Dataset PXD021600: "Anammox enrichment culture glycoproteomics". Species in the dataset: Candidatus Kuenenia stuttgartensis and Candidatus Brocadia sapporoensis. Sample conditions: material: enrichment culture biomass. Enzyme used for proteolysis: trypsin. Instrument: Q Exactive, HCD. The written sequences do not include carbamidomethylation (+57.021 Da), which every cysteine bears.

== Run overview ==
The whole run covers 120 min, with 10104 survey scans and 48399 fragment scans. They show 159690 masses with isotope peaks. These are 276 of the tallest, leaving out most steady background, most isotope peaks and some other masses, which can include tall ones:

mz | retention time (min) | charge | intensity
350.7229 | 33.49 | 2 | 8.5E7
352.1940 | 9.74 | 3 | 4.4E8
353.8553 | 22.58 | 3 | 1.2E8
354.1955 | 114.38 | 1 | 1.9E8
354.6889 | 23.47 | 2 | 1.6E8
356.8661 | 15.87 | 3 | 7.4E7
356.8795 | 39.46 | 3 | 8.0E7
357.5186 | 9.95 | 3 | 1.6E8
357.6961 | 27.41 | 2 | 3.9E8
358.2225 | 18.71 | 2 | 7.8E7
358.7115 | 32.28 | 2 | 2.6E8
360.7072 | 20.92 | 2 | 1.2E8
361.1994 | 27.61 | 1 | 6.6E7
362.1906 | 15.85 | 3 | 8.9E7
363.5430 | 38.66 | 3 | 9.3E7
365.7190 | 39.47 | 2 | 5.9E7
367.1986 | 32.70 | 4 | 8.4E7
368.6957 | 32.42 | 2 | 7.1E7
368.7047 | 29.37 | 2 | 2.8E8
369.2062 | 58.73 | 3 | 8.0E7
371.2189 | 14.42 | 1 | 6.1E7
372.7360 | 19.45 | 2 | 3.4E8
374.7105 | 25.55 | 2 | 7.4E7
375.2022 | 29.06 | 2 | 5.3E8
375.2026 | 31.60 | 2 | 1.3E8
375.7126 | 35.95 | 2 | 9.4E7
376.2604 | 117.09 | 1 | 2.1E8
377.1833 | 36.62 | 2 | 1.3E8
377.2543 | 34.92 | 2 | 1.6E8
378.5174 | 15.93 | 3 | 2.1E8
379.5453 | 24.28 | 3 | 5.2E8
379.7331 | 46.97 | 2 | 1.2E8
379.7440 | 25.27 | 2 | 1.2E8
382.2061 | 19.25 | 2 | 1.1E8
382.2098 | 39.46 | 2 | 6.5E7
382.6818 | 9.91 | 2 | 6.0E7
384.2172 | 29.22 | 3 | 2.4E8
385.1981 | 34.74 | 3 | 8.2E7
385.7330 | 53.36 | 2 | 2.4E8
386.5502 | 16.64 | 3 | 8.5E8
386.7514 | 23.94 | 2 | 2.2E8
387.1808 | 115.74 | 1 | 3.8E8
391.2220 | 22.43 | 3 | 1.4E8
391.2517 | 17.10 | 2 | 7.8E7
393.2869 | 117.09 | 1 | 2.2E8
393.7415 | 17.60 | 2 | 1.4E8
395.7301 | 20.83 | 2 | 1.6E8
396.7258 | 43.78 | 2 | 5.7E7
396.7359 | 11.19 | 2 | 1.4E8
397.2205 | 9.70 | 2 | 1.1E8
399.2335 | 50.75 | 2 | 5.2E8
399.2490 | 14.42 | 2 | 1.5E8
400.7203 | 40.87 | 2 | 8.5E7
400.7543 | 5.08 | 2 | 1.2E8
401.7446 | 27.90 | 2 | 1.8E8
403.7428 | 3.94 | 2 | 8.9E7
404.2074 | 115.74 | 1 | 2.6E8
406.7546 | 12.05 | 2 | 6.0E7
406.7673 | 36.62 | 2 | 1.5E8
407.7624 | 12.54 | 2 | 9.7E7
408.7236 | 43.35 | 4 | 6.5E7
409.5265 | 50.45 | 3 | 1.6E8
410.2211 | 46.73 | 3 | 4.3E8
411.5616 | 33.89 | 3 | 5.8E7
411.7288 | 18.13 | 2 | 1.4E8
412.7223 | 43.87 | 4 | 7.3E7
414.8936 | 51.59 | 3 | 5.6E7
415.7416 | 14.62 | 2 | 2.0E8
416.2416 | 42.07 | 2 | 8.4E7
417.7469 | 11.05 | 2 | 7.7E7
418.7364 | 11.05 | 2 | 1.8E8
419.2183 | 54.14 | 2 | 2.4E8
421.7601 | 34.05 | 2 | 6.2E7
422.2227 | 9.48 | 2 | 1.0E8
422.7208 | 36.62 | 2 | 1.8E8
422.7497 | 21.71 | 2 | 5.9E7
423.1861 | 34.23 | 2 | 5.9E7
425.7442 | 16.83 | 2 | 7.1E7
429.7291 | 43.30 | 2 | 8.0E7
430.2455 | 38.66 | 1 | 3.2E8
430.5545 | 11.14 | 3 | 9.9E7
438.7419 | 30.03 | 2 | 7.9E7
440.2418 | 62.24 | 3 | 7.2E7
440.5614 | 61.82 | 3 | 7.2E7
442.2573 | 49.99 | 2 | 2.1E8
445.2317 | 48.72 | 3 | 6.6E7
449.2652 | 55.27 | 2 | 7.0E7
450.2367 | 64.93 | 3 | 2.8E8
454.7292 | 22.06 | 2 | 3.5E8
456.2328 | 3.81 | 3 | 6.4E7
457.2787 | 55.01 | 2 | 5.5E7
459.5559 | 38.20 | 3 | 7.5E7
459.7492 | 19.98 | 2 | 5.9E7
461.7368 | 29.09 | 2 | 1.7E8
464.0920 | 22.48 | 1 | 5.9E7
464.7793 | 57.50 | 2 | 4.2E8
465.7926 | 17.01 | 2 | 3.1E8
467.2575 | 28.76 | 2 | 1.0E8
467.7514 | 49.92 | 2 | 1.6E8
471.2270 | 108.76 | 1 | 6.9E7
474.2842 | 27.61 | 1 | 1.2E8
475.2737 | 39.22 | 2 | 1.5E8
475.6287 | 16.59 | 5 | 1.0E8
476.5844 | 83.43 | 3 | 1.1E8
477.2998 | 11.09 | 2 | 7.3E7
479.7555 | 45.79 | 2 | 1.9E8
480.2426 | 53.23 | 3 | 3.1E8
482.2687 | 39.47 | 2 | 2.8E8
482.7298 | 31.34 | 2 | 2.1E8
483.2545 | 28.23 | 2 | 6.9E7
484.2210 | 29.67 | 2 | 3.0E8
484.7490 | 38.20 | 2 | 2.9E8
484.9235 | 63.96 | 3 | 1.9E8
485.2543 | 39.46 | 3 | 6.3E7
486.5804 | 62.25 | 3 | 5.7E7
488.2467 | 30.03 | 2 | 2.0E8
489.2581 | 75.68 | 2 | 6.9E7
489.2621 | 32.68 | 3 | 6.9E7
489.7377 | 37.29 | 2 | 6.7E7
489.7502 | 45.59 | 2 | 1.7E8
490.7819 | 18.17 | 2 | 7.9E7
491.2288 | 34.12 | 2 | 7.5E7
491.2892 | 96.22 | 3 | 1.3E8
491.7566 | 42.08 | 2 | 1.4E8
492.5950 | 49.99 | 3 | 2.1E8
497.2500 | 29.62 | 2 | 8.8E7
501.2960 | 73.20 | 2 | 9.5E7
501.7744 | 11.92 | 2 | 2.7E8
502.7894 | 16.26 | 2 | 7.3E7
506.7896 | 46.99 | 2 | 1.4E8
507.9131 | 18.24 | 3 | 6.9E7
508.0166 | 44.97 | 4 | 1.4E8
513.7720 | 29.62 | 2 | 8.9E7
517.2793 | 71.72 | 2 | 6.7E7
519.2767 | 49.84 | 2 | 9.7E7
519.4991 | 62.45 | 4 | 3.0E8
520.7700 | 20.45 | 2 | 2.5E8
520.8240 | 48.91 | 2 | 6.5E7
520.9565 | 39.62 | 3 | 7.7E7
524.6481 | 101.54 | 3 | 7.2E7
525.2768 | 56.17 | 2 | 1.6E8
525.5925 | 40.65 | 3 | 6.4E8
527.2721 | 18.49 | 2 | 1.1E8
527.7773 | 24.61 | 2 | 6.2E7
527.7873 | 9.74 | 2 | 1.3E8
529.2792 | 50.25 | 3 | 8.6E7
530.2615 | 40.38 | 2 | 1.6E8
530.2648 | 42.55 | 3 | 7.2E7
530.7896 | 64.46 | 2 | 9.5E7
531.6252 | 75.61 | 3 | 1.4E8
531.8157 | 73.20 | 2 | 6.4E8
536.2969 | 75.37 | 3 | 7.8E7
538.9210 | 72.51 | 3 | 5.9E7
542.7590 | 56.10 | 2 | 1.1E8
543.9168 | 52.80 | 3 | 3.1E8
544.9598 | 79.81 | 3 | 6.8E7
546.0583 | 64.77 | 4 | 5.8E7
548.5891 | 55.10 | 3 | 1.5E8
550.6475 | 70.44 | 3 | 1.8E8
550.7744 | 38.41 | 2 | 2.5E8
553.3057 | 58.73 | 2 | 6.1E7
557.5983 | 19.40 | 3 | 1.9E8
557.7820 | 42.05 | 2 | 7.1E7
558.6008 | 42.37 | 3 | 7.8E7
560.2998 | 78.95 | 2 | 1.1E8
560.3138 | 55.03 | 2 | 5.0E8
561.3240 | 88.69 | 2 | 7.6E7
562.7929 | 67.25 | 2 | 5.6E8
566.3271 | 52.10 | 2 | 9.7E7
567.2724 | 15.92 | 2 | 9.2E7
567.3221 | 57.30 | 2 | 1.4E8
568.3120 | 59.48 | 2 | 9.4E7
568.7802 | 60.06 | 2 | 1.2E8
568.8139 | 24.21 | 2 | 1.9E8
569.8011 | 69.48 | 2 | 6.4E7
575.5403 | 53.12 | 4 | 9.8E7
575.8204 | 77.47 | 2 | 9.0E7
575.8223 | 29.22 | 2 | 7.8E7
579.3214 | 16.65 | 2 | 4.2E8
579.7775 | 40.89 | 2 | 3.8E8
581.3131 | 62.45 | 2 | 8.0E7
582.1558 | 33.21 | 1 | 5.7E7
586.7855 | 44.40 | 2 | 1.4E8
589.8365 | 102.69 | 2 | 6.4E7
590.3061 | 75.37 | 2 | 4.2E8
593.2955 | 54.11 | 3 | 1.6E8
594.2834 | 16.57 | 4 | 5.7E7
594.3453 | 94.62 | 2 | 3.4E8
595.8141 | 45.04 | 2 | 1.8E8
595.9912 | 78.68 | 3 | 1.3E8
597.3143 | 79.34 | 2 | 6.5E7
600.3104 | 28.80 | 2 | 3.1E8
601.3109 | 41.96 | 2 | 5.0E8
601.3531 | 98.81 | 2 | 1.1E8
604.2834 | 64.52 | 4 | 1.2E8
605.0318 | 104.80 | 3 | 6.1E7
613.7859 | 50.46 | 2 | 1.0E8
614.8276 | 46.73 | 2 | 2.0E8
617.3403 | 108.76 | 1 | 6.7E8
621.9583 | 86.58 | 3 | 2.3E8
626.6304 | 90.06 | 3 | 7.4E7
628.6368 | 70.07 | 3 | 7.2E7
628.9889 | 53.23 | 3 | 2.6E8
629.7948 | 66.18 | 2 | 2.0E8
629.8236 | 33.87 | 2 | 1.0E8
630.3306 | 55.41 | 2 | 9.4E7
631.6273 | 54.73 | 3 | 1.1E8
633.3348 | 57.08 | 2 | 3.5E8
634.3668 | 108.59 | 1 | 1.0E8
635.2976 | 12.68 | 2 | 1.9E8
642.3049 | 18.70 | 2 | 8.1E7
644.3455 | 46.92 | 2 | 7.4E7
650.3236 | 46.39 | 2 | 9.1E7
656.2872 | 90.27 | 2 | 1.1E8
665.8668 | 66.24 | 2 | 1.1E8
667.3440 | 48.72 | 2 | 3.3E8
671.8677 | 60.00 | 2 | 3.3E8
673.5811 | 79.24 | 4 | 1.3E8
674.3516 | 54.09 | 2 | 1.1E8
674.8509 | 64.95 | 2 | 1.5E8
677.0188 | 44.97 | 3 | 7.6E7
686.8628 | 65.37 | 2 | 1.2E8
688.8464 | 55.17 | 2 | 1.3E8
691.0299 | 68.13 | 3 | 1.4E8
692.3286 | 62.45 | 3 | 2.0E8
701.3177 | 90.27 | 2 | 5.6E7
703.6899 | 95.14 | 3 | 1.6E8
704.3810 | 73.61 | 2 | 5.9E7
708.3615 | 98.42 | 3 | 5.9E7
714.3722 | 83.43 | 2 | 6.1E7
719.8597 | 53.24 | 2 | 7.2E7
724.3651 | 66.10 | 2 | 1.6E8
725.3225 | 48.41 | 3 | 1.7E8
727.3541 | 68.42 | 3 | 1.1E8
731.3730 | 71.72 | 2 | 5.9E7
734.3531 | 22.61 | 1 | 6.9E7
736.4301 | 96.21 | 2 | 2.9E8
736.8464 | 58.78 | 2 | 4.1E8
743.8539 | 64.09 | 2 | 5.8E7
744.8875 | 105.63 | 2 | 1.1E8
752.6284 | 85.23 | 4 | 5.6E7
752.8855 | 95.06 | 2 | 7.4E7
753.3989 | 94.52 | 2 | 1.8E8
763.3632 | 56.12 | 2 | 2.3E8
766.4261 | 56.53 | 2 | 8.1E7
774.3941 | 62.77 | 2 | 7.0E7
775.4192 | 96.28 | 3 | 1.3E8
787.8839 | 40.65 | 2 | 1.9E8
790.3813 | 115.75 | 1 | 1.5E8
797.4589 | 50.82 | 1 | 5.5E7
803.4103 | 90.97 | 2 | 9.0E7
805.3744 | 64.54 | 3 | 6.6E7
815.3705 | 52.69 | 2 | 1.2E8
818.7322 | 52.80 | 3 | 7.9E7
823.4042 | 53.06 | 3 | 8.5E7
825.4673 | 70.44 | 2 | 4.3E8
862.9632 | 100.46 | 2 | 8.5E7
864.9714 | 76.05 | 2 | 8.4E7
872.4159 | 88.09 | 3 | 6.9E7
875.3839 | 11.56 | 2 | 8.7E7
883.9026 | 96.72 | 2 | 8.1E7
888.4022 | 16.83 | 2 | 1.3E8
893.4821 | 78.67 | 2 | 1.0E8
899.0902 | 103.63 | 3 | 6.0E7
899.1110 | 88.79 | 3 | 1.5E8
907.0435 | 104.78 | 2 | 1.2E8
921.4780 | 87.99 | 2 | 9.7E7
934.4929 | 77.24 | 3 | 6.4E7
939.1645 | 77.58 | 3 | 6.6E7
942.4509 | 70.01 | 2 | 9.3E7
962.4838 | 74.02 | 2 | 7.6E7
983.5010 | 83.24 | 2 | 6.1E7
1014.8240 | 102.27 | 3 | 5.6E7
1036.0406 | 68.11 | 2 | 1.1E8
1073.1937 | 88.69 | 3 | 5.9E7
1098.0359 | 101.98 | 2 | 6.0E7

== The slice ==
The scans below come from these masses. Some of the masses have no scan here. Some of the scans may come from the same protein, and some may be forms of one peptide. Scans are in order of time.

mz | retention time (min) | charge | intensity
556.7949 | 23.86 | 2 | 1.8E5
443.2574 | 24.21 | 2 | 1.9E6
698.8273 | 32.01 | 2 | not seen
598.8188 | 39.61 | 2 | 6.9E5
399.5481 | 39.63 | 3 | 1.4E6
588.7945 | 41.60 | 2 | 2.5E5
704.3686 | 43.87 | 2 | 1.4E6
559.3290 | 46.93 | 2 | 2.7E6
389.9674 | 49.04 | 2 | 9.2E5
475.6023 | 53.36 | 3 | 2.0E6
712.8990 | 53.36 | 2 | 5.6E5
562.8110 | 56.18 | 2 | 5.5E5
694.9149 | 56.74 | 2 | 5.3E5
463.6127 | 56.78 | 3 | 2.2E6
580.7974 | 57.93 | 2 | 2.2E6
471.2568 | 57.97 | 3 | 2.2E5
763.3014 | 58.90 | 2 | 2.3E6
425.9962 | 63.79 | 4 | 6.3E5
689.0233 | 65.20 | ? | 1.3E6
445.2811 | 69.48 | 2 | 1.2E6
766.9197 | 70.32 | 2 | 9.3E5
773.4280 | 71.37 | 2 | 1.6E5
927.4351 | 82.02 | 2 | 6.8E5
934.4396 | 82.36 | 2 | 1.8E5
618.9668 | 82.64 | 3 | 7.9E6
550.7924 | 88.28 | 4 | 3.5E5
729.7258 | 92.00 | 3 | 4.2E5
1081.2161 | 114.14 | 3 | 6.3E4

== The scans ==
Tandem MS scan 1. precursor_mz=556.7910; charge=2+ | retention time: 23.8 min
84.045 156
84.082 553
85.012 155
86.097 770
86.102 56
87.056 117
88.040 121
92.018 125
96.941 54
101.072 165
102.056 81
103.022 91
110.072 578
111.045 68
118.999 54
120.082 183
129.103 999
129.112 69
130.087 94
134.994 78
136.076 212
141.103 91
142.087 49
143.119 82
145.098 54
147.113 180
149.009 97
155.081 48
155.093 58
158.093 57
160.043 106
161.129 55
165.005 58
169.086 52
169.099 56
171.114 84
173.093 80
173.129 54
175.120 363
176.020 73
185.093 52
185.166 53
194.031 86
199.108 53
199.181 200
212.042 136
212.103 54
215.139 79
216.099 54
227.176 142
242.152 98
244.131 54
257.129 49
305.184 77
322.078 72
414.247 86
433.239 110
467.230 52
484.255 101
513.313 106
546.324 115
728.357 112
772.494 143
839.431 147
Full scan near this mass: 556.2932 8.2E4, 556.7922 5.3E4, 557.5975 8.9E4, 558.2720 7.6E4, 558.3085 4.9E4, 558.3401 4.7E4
Peak assignments: none
Matches: no peptide assigned

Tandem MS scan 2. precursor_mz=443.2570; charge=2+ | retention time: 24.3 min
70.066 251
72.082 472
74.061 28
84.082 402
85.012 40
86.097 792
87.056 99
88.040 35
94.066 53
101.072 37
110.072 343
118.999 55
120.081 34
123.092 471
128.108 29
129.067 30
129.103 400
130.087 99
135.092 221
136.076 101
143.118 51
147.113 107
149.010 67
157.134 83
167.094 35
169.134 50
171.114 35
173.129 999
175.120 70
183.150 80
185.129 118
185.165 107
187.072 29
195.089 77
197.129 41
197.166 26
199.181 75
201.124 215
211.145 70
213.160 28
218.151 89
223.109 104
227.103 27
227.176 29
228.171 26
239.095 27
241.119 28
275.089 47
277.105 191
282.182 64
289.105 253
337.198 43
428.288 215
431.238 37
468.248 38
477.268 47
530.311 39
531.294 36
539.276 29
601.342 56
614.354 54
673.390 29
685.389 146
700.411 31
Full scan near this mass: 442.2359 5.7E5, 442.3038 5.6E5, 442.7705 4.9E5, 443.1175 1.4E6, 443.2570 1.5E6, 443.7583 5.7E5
Peak assignments:
y1 +K 147.11
y2 +A 218.15
y4 +PL 428.29
y6 +GE 614.35
y7 +A 685.39
b2 +SL 201.12
y1-18 129.10
y1-17 130.09
a2 173.13
internal PLA 282.18
immonium P 70.07
immonium K-17 84.08
immonium L/I 86.10
Matches: {"SLAGEPLAK": "very high, 99%"}
Source protein: Similar to phosphoglucomutase (pgm, Q1PVK4, Kuenenia stuttgartiensis)

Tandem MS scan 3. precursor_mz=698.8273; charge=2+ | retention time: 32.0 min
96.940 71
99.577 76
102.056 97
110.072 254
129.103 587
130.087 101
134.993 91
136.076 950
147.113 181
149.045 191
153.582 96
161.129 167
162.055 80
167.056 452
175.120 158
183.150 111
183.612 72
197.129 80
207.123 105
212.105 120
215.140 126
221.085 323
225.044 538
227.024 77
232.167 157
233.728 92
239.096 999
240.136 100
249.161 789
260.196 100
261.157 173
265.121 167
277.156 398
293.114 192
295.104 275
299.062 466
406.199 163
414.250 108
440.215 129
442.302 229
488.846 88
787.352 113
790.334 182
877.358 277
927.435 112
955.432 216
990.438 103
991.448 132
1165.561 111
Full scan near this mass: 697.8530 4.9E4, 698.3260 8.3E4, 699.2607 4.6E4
Peak assignments:
y1 +K 147.11
y2 +N 261.16
y7 790.33
y8 +S 877.36
b2 +IY 277.16
b3 +E 406.20
y1-18 129.10
y1-17 130.09
a2 249.16
immonium E 102.06
immonium Y 136.08
Matches: {"IYELSGDNNENK isolated at M+1": "very high, 99%"}
Source protein: Nucleotide excision repair protein, with UvrB/UvrC motif (KsCSTR_14770, Q1Q1F0, Kuenenia stuttgartiensis)

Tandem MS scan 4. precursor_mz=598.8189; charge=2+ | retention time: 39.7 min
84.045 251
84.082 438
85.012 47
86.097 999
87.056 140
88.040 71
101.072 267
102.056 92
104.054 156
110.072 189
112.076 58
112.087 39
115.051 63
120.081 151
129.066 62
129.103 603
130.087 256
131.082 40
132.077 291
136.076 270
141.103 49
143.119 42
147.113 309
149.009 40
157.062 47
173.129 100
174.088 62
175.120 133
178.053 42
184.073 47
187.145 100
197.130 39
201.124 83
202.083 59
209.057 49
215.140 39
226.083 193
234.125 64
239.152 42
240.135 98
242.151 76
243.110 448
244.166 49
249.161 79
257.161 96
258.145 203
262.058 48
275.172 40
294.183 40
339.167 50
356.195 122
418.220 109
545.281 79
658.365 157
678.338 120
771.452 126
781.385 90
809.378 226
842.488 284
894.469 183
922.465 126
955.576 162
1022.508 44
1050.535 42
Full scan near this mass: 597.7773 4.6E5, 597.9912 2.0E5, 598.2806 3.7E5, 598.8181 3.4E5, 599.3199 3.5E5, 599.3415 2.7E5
Peak assignments:
y1 +K 147.11
y2 +Q 275.17
b3 +NFR 418.22
b5 +PY 678.34
b6 +M 809.38
b7 +L 922.47
y1-18 129.10
y1-17 130.09
y2-18 257.16
y2-17 258.15
a1 87.06
a2 234.13
a6 781.39
a7 894.47
immonium Q-17 84.05
immonium K-17 84.08
immonium L/I 86.10
immonium Q 101.07
immonium M 104.05
immonium R-17 112.09
immonium F 120.08
immonium Y 136.08
Matches: {"NFRPYMLQK": "very high, 98%"}
Source protein: Similar to phosphoglucomutase (pgm, Q1PVK4, Kuenenia stuttgartiensis)
Likely interfering peptide: NQIAILQNQR, charge 2, m/z 599.34; its peaks: y1 175.12, b2 243.11, b3 356.20, y4 545.28, y5 658.37, y6 771.45, y7 842.49, y8 955.58

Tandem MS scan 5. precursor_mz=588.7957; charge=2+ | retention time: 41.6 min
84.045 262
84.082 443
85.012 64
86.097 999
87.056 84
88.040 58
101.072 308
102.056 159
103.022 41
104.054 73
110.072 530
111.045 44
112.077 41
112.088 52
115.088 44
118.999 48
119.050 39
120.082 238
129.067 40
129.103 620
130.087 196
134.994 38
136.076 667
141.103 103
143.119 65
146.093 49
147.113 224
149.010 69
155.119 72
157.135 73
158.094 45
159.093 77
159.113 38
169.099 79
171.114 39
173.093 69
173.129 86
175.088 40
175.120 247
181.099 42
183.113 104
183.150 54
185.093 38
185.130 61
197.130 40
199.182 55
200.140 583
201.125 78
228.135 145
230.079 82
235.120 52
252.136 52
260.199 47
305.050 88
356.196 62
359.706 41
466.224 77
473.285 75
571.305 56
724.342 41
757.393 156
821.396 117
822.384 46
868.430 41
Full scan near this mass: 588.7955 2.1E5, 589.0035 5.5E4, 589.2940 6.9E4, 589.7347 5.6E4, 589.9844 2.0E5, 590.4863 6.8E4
Peak assignments:
y1 +K 147.11
y2 +L 260.20
y6 724.34
y7 +P 821.40
b2 +NI 228.14
b3 +Q 356.20
y1-18 129.10
y1-17 130.09
y7-64 757.39
y8-18^2 466.22
a1 87.06
a2 200.14
immonium Q-17 84.05
immonium K-17 84.08
immonium L/I 86.10
immonium D 88.04
immonium Q 101.07
immonium M 104.05
Matches: {"NIQPAM[+15.9949]DMLK": "moderate, 65%", "NIQPAMDM[+15.9949]LK": "very low, 30%"}
Localization is not certain.
Source protein: Similar to phosphoglucomutase (pgm, Q1PVK4, Kuenenia stuttgartiensis)

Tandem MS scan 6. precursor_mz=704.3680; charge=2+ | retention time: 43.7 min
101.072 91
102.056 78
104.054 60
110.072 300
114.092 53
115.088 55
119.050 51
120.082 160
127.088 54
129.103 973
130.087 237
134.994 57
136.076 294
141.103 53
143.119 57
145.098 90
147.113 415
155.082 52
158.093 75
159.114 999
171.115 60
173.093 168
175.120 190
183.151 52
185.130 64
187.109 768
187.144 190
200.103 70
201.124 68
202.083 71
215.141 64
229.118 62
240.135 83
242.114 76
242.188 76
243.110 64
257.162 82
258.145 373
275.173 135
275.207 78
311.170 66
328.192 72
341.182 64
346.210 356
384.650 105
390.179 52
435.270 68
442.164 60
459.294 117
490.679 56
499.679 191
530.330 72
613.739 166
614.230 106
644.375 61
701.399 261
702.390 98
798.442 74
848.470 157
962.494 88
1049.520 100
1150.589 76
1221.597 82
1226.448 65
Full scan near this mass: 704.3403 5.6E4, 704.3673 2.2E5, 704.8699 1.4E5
Peak assignments:
y1 +K 147.11
y2 +Q 275.17
y3 +A 346.21
y4 +I 459.29
y5 +A 530.33
y6 +N 644.38
y7 +G 701.40
y8 +F 848.47
y11 +TSN 1150.59
b2 +SV 187.11
b3 +A 258.15
y1-18 129.10
y1-17 130.09
y2-18 257.16
b3-18 240.14
b4-18 341.18
a2 159.11
internal VA-28 143.12
internal AT-28 145.10
internal AT-18 155.08
internal VA 171.12
internal AT 173.09
internal AI 185.13
internal AQ 200.10
internal SN 202.08
internal GNA 243.11
internal FGNA 390.18
immonium Q 101.07
immonium F 120.08
Matches: {"SVATSNFGNAIAQK": "very high, 99%"}
Source protein: Similar to phosphoglucomutase (pgm, Q1PVK4, Kuenenia stuttgartiensis)

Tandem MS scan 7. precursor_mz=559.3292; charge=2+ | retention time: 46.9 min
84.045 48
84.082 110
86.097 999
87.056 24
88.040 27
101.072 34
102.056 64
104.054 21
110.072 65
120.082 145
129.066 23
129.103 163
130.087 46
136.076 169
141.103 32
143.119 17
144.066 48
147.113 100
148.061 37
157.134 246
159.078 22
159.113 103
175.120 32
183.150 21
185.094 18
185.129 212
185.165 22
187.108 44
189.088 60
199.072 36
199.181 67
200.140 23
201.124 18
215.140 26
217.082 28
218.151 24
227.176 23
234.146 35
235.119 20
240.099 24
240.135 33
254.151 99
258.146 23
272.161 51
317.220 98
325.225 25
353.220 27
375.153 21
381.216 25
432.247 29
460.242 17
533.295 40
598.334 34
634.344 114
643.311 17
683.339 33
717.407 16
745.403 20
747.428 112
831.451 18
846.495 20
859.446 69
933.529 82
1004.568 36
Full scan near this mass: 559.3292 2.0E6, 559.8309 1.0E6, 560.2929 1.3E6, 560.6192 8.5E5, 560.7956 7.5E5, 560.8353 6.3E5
Peak assignments:
y1 +K 147.11
y3 +GI 317.22
y4 +D 432.25
y5 +T 533.30
y6 +T 634.34
y7 +I 747.43
y8 +V 846.50
y9 +S 933.53
y10 +A 1004.57
b2 +IA 185.13
b3 +S 272.16
y1-18 129.10
y1-17 130.09
y5-18^2 258.15
b3-18 254.15
b4-18 353.22
a2 157.13
internal AS 159.08
internal SV-28 159.11
internal SV 187.11
internal TD-28 189.09
internal TD-18 199.07
internal IT 215.14
internal TD 217.08
internal TTDG 375.15
immonium K-17 84.08
immonium L/I 86.10
immonium D 88.04
Matches: {"IASVITTDGIK": "very high, 99%"}
Source protein: Similar to phosphoglucomutase (pgm, Q1PVK4, Kuenenia stuttgartiensis)

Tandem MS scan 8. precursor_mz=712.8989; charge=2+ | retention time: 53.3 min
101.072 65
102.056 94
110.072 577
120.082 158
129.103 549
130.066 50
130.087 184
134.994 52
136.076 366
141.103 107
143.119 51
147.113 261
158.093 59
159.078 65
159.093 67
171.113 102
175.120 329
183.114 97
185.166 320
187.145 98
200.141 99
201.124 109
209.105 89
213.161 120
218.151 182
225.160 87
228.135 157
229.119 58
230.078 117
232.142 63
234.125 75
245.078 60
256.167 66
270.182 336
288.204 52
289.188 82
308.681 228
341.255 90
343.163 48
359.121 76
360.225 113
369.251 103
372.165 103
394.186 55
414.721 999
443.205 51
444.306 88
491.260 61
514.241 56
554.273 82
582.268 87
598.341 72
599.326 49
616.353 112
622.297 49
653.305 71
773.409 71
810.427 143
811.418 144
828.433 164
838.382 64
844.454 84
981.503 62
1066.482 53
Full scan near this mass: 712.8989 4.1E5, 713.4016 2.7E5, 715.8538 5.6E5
Peak assignments:
y1 +R 175.12
y2 +I 288.20
y3 +R 444.31
y5 +GD 616.35
y7 +PD 828.43
y7^2 414.72
b2 +LG 171.11
b3 +V 270.18
b4 +V 369.25
y1-17 158.09
y5-18 598.34
y5-17 599.33
y7-18 810.43
a2 143.12
a4 341.26
internal GVV 256.17
Matches: {"LGVVIDPDGDRIR": "very high, 99%"}
Source protein: Similar to phosphoglucomutase (pgm, Q1PVK4, Kuenenia stuttgartiensis)

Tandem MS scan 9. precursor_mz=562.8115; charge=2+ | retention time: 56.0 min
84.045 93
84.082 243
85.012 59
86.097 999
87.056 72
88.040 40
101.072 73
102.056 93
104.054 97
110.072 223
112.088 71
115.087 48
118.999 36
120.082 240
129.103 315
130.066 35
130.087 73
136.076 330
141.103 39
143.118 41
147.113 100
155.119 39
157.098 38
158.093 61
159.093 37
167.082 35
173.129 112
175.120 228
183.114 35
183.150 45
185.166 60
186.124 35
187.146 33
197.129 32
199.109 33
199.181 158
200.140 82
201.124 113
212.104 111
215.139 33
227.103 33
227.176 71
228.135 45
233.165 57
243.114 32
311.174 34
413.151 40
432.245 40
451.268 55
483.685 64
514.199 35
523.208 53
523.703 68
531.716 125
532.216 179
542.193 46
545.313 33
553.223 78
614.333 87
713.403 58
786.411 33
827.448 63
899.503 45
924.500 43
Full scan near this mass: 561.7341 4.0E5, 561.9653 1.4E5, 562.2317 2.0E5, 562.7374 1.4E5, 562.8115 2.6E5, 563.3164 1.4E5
Peak assignments:
y1 +R 175.12
y3 +YL 451.27
y4 +Y 614.33
y5 +V 713.40
y6 +N 827.45
y7 +P 924.50
b2 +LS 201.12
y1-17 158.09
b2-18 183.11
a2 173.13
internal PNV 311.17
immonium L/I 86.10
immonium N 87.06
immonium R-17 112.09
immonium Y 136.08
Matches: {"LSPNVYYLR": "very high, 99%"}
Source protein: Tetratricopeptide repeat protein (kuste3766, Q1Q3E1, Kuenenia stuttgartiensis)

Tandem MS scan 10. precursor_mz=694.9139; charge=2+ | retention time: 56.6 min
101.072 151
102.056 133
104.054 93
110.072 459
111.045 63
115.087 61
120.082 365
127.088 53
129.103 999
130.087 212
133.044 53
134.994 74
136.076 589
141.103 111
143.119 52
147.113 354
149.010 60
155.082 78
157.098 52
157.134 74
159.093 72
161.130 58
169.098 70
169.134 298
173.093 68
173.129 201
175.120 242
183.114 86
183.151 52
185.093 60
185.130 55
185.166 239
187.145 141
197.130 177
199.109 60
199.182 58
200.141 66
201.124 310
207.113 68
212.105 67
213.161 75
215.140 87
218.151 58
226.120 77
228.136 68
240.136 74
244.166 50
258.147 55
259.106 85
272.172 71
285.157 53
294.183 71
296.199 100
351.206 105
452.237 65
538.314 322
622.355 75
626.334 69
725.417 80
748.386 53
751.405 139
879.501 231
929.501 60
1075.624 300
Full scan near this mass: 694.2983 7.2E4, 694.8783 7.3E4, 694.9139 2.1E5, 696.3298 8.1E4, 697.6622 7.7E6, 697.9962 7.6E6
Peak assignments:
y1 +K 147.11
y2 +F 294.18
y3 +G 351.21
y6 +TAV 622.36
y7 +E 751.41
y8 +K 879.50
y10 +PV 1075.62
y10^2 538.31
b2 +LS 201.12
y1-18 129.10
y1-17 130.09
b2-18 183.11
b3-18 296.20
a2 173.13
internal AVG 228.14
immonium E 102.06
immonium F 120.08
Matches: {"LSIPVKETAVGFK": "very high, 99%"}
Source protein: Similar to phosphoglucomutase (pgm, Q1PVK4, Kuenenia stuttgartiensis)

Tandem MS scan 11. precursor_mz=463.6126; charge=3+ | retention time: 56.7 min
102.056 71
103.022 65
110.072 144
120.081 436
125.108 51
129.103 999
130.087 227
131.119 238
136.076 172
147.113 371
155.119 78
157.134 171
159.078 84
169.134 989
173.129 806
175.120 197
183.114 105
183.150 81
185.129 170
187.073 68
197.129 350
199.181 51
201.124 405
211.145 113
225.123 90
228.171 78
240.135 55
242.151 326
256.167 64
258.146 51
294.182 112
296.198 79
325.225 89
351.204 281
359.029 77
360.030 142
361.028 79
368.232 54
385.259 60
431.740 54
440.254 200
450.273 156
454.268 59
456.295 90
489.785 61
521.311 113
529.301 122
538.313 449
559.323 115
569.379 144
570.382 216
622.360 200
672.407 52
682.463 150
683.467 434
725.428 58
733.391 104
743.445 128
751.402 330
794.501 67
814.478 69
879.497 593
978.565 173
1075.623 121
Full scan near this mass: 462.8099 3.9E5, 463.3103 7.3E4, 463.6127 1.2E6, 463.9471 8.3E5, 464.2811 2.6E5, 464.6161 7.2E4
The same neutral mass as scan 10, at another charge and at about the same time. Recurring here: scan 10's y1, y2, y3, y6, y7, y8, y10 and y10^2.
Peak assignments:
y1 +K 147.11
y2 +F 294.18
y3 +G 351.20
y4 +V 450.27
y5 +A 521.31
y6 +T 622.36
y7 +E 751.40
y8 +K 879.50
y8^2 440.25
y9 +V 978.57
y9^2 489.79
y10 +P 1075.62
y10^2 538.31
b2 +LS 201.12
y1-18 129.10
y1-17 130.09
y7-18 733.39
y8-17^2 431.74
b2-18 183.11
b3-18 296.20
a2 173.13
internal PV-28 169.13
internal IP-28 183.15
internal PV 197.13
internal IP 211.15
internal VK 228.17
internal KE-18 240.14
internal KE 258.15
internal PVK 325.23
internal PVKE 454.27
immonium E 102.06
immonium F 120.08
Matches: {"LSIPVKETAVGFK": "very high, 99%"}
Source protein: Similar to phosphoglucomutase (pgm, Q1PVK4, Kuenenia stuttgartiensis)

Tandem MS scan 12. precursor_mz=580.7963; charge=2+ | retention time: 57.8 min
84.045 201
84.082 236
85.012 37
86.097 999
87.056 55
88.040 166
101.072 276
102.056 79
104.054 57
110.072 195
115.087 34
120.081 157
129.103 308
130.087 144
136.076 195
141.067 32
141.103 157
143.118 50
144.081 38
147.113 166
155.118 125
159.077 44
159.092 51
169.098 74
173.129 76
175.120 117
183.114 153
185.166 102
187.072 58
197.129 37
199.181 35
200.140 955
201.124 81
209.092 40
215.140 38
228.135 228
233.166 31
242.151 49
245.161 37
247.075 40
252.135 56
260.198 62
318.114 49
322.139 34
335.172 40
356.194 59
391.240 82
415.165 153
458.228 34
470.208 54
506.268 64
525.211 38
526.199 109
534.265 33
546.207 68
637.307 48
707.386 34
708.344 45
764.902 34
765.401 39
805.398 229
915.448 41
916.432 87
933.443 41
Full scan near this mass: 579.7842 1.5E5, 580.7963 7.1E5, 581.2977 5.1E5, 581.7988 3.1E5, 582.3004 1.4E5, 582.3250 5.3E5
Peak assignments:
y1 +K 147.11
y2 +L 260.20
y3 +M 391.24
y4 +D 506.27
y5 +M 637.31
y6 +A 708.34
y7 +P 805.40
b2 +NI 228.14
b3 +Q 356.19
y1-18 129.10
y1-17 130.09
y8-18 915.45
y8-17 916.43
y8-18^2 458.23
a1 87.06
a2 200.14
internal PA-28 141.10
internal PA 169.10
internal IQ 242.15
internal MD 247.08
internal AMD 318.11
internal PAMD 415.17
internal PAMDM 546.21
immonium Q-17 84.05
immonium K-17 84.08
immonium L/I 86.10
immonium D 88.04
immonium Q 101.07
immonium M 104.05
Matches: {"NIQPAMDMLK": "very high, 99%"}
Source protein: Similar to phosphoglucomutase (pgm, Q1PVK4, Kuenenia stuttgartiensis)

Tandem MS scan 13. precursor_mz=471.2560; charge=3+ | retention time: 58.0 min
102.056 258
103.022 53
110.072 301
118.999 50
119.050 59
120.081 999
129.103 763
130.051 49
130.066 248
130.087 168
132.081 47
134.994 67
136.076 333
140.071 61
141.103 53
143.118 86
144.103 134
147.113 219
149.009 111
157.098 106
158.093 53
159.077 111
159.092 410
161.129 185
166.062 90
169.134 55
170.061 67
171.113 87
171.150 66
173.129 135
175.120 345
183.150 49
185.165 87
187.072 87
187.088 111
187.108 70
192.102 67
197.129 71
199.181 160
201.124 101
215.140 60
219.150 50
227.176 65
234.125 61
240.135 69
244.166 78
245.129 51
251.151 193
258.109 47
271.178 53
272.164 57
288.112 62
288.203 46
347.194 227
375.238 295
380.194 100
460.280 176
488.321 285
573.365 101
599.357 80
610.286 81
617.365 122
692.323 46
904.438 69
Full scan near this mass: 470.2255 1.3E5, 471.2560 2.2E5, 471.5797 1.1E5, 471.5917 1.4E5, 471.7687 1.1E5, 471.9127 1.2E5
Peak assignments:
y1 +K 147.11
y3 +GE[+14.0157] 347.19
y4 +I 460.28
y5 +L 573.37
b6 692.32
y1-18 129.10
y1-17 130.09
y2-18 272.16
immonium E 102.06
immonium F 120.08
Matches: {"FKTGEEFLIGE[+14.0157]K": "low, 40%", "something unlisted": "low, 60%"}
Source protein: Similar to phosphoglucomutase (pgm, Q1PVK4, Kuenenia stuttgartiensis), if the peptide is right

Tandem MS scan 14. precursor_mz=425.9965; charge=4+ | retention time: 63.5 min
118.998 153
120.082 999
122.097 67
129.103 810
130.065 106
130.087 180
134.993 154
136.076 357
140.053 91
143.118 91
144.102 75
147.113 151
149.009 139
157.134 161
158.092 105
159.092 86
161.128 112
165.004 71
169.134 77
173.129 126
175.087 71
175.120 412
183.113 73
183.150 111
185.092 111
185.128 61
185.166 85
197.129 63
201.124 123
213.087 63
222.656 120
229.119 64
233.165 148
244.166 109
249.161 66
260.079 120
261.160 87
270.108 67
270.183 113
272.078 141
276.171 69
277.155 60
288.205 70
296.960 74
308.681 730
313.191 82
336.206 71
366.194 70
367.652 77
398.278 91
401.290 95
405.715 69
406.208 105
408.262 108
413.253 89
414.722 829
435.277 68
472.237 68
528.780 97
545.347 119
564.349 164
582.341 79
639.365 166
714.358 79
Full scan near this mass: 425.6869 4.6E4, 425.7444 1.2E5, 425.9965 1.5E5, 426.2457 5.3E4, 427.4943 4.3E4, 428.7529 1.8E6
Peak assignments:
y1 +R 175.12
y2 +I 288.21
y3^2 +R 222.66
y5^2 +GD 308.68
y6^2 +D 366.19
y7^2 +P 414.72
y8^2 +D 472.24
y9^2 +I 528.78
b2 +FK 276.17
b5 +LGV 545.35
y1-17 158.09
y6-17 714.36
y7-18^2 405.72
y7-17^2 406.21
internal DP-28 185.09
internal ID-28 201.12
internal DP 213.09
internal ID 229.12
internal PDG 270.11
internal LGV 270.18
internal KLGV 398.28
immonium F 120.08
Matches: {"FKLGVVIDPDGDRIR isolated at M+1": "very high, 99%"}
Source protein: Similar to phosphoglucomutase (pgm, Q1PVK4, Kuenenia stuttgartiensis)

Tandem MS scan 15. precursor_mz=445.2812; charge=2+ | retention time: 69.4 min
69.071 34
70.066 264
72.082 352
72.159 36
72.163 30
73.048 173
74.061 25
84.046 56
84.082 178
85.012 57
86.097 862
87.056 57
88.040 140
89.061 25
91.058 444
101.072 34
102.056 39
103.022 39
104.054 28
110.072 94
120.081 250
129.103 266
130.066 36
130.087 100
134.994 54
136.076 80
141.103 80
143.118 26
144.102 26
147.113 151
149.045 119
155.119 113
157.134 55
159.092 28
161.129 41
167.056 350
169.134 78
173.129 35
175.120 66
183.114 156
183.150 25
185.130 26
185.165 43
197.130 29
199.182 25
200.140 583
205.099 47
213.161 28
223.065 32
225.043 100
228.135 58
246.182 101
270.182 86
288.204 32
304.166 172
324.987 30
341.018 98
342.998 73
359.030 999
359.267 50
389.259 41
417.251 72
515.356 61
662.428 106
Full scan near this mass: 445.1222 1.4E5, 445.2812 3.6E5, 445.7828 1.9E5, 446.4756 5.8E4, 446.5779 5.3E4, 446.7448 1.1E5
Peak assignments:
y1 +K 147.11
y2 +V 246.18
y3 +L 359.27
y5 +GV 515.36
y6 +F 662.43
b2 +NI 228.14
y1-18 129.10
y1-17 130.09
a1 87.06
a2 200.14
internal GVL 270.18
internal FGV 304.17
internal IFGV 417.25
immonium V 72.08
immonium K-17 84.08
immonium L/I 86.10
immonium F 120.08
Matches: {"NIFGVLVK": "very high, 98%"}
Source protein: Similar to phosphoglucomutase (pgm, Q1PVK4, Kuenenia stuttgartiensis)

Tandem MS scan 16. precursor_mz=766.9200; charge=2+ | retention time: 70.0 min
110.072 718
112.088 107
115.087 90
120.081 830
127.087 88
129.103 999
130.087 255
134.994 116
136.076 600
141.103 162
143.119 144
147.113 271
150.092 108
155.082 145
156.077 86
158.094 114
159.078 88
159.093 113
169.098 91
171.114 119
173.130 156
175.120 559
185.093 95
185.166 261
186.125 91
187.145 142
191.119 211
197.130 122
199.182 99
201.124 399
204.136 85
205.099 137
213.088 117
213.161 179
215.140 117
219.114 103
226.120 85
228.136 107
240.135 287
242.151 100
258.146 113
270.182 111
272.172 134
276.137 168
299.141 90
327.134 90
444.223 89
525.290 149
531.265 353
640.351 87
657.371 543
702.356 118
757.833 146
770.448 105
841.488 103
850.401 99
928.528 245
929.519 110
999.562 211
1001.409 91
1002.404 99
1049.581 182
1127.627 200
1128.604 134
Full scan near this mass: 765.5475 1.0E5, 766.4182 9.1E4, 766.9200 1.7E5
Peak assignments:
y1 +R 175.12
y6 657.37
y7 +I 770.45
y8 +A 841.49
y9 +S 928.53
y10 +A 999.56
y12 +GA 1127.63
b2 +AS 159.08
b3 +V 258.15
y1-17 158.09
y6-17 640.35
b3-18 240.14
b5-18 444.22
internal FGA 276.14
immonium R-17 112.09
immonium F 120.08
Matches: {"ASVFGAASAIPISQGR isolated at M+1": "very high, 99%"}
Source protein: Secondary thiamine-phosphate synthase enzyme (KSMBR1_1607, Q1PZT4, Kuenenia stuttgartiensis)

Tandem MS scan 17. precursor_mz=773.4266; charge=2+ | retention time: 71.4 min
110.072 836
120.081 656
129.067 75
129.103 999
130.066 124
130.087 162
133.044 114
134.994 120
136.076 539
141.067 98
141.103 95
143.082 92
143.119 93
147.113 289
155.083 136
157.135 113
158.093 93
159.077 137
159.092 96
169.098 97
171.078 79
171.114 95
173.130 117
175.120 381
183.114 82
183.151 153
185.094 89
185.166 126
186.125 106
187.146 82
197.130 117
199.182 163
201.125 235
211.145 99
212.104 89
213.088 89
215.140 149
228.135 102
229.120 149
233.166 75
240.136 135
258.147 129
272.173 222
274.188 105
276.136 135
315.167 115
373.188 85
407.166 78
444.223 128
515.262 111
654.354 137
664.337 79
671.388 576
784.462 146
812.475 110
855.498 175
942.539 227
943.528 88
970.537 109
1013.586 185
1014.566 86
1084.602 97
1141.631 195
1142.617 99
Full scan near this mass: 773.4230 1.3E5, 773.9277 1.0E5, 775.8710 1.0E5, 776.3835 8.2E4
Peak assignments:
y6 671.39
y7 +I 784.46
y8 +A 855.50
y9 +S 942.54
y10 +A 1013.59
y11 +A 1084.60
y12 +G 1141.63
b2 +AS 159.08
b3 +V 258.15
y6-17 654.35
b2-18 141.07
b3-18 240.14
b5-18 444.22
b6-18 515.26
internal FGA 276.14
immonium F 120.08
Matches: {"ASVFGAASAIPISQGR[+14.0157]": "low, 40%", "something unlisted": "low, 60%"}
Source protein: Secondary thiamine-phosphate synthase enzyme (KSMBR1_1607, Q1PZT4, Kuenenia stuttgartiensis), if the peptide is right

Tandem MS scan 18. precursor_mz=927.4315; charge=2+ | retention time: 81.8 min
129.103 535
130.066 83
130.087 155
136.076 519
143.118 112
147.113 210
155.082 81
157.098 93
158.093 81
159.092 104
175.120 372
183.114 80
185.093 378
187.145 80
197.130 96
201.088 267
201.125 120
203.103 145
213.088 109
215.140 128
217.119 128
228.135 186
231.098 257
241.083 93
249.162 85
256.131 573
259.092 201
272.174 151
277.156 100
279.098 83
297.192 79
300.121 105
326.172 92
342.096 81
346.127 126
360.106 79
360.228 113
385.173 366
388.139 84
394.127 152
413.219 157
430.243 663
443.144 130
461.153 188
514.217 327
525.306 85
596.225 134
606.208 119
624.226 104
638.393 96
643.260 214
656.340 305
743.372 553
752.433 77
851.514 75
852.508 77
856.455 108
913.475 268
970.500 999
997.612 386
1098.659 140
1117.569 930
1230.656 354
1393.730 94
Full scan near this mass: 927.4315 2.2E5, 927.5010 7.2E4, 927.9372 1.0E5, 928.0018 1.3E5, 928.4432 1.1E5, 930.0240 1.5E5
Peak assignments:
y1 +R 175.12
y4 +PSA 430.24
y6 +PE 656.34
y7 +S 743.37
y8 +I 856.46
y9 +G 913.48
y10 +G 970.50
y11 +F 1117.57
y12 +L 1230.66
y13 +Y 1393.73
b2 +TE 231.10
b3 +D 346.13
b4 +D 461.15
b5 +Y 624.23
y1-17 158.09
y4-17 413.22
b2-18 213.09
b4-18 443.14
b5-18 606.21
a2 203.10
a5 596.23
internal SP-28 157.10
internal IS-18 183.11
internal SP 185.09
internal IS 201.13
internal GGI 228.14
internal YL-28 249.16
internal PSA 256.13
internal YL 277.16
internal DY 279.10
internal EDD-18 342.10
internal EDD 360.11
internal EPSA 385.17
internal DDY 394.13
immonium Y 136.08
Matches: {"TEDDYLFGGISPEPSAR": "very high, 99%"}
Source protein: Similar to phosphoglucomutase (pgm, Q1PVK4, Kuenenia stuttgartiensis)

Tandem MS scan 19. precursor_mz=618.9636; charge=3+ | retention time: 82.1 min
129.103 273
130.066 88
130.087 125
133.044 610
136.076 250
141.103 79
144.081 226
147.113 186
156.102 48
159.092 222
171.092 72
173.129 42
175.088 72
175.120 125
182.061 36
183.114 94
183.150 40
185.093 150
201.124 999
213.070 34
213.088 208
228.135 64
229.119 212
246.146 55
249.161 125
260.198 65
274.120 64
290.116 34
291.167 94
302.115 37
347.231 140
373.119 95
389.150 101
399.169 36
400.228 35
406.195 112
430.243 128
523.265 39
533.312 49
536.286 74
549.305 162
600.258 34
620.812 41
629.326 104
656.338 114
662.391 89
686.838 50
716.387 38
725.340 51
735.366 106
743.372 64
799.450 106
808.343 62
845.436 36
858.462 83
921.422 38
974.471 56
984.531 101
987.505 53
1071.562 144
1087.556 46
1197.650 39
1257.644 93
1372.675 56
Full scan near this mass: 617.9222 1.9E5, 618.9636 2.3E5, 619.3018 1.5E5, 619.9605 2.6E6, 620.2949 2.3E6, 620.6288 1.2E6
Peak assignments:
y1 +R 175.12
y4 +PSA 430.24
y6 +PE 656.34
y7 +S 743.37
b2-18 213.09
immonium Y 136.08
Matches: {"TEDDYLFGGISPEPSAR isolated at M+1": "low, 60%", "something unlisted": "low, 40%"}
Source protein: Similar to phosphoglucomutase (pgm, Q1PVK4, Kuenenia stuttgartiensis), if the peptide is right

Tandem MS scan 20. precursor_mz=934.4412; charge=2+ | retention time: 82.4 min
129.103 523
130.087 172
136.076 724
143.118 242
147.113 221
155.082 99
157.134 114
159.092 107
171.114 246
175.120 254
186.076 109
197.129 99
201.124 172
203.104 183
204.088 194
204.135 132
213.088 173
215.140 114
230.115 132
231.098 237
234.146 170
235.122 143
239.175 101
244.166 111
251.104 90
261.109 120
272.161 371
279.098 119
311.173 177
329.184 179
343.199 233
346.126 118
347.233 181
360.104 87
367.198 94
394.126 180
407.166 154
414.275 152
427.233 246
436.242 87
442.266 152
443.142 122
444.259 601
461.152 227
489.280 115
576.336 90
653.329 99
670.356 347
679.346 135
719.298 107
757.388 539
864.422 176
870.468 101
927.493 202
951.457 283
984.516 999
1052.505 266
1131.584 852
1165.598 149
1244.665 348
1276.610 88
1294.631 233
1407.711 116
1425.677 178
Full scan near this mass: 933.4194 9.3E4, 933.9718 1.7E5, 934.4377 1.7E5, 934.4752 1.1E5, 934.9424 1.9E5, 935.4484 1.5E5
Peak assignments:
y4 444.26
y6 +PE 670.36
y7 +S 757.39
y8 +I 870.47
y9 +G 927.49
y10 +G 984.52
y11 +F 1131.58
y12 +L 1244.67
b2 +TE 231.10
b3 +D 346.13
b4 +D 461.15
y4-17 427.23
y6-17 653.33
b2-18 213.09
b4-18 443.14
b6-18 719.30
a2 203.10
internal GI-28 143.12
internal GI 171.11
internal IS 201.12
internal DY-28 251.10
internal DY 279.10
internal EDD 360.10
internal DDY 394.13
immonium Y 136.08
Matches: {"TEDDYLFGGISPEPSAR[+14.0157]": "very low, 25%", "something unlisted": "moderate, 75%"}
Source protein: Similar to phosphoglucomutase (pgm, Q1PVK4, Kuenenia stuttgartiensis), if the peptide is right

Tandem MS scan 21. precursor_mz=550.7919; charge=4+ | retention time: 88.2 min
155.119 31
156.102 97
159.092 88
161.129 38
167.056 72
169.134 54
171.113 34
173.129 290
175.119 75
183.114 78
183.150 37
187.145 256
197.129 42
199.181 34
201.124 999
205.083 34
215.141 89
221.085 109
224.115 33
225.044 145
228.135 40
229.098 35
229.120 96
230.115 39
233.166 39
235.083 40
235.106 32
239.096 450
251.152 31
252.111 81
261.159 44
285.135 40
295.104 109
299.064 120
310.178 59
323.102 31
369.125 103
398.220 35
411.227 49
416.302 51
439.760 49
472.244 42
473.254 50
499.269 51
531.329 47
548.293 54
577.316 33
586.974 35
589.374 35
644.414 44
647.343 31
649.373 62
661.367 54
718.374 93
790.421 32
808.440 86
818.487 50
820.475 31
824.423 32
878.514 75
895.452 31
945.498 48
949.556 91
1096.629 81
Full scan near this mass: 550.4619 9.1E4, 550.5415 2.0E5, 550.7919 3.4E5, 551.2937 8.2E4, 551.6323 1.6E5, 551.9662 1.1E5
Peak assignments:
y2 +YK 310.18
y3 +T 411.23
y5 +LH 661.37
y6 +F 808.44
y7 +H 945.50
y7^2 473.25
b2 +DI 229.12
a2 201.12
internal GAT 230.12
internal LHF 398.22
internal FLHT 499.27
Matches: {"DITINHFGATALHFLHTYK isolated at M+1": "high, 85%", "something unlisted": "very low, 15%"}
Source protein: Similar to phosphoglucomutase (pgm, Q1PVK4, Kuenenia stuttgartiensis)

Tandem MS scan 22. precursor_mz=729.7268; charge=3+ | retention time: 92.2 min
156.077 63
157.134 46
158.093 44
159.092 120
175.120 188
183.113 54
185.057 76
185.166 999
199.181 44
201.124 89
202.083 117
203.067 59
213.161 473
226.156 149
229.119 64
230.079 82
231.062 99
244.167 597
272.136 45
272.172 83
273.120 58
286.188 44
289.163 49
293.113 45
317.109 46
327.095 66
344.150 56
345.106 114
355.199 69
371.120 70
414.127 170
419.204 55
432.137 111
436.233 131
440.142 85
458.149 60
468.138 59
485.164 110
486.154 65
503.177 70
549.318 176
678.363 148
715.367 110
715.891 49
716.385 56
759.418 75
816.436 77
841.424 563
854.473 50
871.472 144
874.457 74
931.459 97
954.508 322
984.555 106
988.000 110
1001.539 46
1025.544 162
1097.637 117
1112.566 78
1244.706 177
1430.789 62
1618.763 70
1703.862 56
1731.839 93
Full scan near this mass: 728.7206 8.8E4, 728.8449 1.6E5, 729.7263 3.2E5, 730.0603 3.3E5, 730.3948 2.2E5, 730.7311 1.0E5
Peak assignments:
y2 +PK 244.17
y7 715.37
y8 +R 871.47
y8^2 436.23
y9 +I 984.56
y10 +L 1097.64
y10^2 549.32
y11 +F 1244.71
y12 +W 1430.79
y12^2 715.89
y13^2 +S 759.42
y14^2 +N 816.44
y16^2 +DD 931.46
y17^2 +L 988.00
b2 +IV 213.16
y2-18 226.16
y3-18 355.20
y4-17^2 229.12
a2 185.17
internal NS 202.08
internal DD-28 203.07
internal DN 230.08
internal DD 231.06
internal DNS 317.11
internal DDN 345.11
internal DDNS 432.14
immonium W 159.09
Matches: {"IVLDDNSWFLIRPSGTEPK": "very high, 99%"}
Source protein: Similar to phosphoglucomutase (pgm, Q1PVK4, Kuenenia stuttgartiensis)

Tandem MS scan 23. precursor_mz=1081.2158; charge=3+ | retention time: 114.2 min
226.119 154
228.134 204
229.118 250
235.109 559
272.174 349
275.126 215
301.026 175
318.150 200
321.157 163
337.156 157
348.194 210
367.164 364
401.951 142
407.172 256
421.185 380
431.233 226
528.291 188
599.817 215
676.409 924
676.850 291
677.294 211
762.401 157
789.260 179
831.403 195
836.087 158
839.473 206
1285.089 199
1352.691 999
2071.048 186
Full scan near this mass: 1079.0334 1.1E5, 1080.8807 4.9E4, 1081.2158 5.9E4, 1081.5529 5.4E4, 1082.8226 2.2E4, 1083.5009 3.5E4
Peak assignments: none
Matches: unassigned

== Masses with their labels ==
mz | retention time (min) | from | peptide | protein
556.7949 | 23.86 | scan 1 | unassigned | -
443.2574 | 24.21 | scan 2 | SLAGEPLAK | pgm
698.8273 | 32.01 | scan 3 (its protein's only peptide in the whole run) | IYELSGDNNENK isolated at M+1 | Nucleotide excision repair protein, with UvrB/UvrC motif (Q1Q1F0) (rests on one peptide)
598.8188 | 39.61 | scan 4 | NFRPYMLQK | pgm
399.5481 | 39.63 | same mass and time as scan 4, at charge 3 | NFRPYMLQK | pgm
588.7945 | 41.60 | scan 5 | NIQPAM[+15.9949]DMLK (site uncertain) | pgm
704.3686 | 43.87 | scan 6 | SVATSNFGNAIAQK | pgm
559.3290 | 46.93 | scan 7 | IASVITTDGIK | pgm
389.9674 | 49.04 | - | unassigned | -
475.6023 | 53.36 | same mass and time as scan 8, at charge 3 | LGVVIDPDGDRIR | pgm
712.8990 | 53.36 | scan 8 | LGVVIDPDGDRIR | pgm
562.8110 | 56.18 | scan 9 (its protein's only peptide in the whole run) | LSPNVYYLR | Tetratricopeptide repeat protein (Q1Q3E1) (rests on one peptide)
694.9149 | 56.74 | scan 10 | LSIPVKETAVGFK | pgm
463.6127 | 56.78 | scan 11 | LSIPVKETAVGFK | pgm
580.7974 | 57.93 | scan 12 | NIQPAMDMLK | pgm
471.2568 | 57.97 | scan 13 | FKTGEEFLIGE[+14.0157]K (only a guess) | pgm, if the peptide is right
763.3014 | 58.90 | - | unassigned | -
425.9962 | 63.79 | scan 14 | FKLGVVIDPDGDRIR isolated at M+1 | pgm
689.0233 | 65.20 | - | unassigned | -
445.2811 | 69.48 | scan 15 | NIFGVLVK | pgm
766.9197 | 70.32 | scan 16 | ASVFGAASAIPISQGR isolated at M+1 | Secondary thiamine-phosphate synthase enzyme (Q1PZT4)
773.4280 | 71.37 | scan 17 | ASVFGAASAIPISQGR[+14.0157] (only a guess) | Secondary thiamine-phosphate synthase enzyme (Q1PZT4), if the peptide is right
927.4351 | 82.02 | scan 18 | TEDDYLFGGISPEPSAR | pgm
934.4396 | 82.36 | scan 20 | TEDDYLFGGISPEPSAR[+14.0157] (only a guess) | pgm, if the peptide is right
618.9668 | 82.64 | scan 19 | TEDDYLFGGISPEPSAR isolated at M+1 (uncertain) | pgm, if the peptide is right
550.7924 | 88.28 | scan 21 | DITINHFGATALHFLHTYK isolated at M+1 | pgm
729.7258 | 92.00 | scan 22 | IVLDDNSWFLIRPSGTEPK | pgm
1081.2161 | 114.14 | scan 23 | unassigned | -

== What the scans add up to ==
- Scans 2, 4, 5, 6, 7, 8, 10, 11, 12, 14, 15, 18, 21 and 22: 12 peptides of Similar to phosphoglucomutase (pgm, Q1PVK4, Kuenenia stuttgartiensis). These scans cover residues 266-292, 298-312, 319-381, 451-459 and 483-512 of its 541 residues. Scans 13, 19 and 20 may belong here too.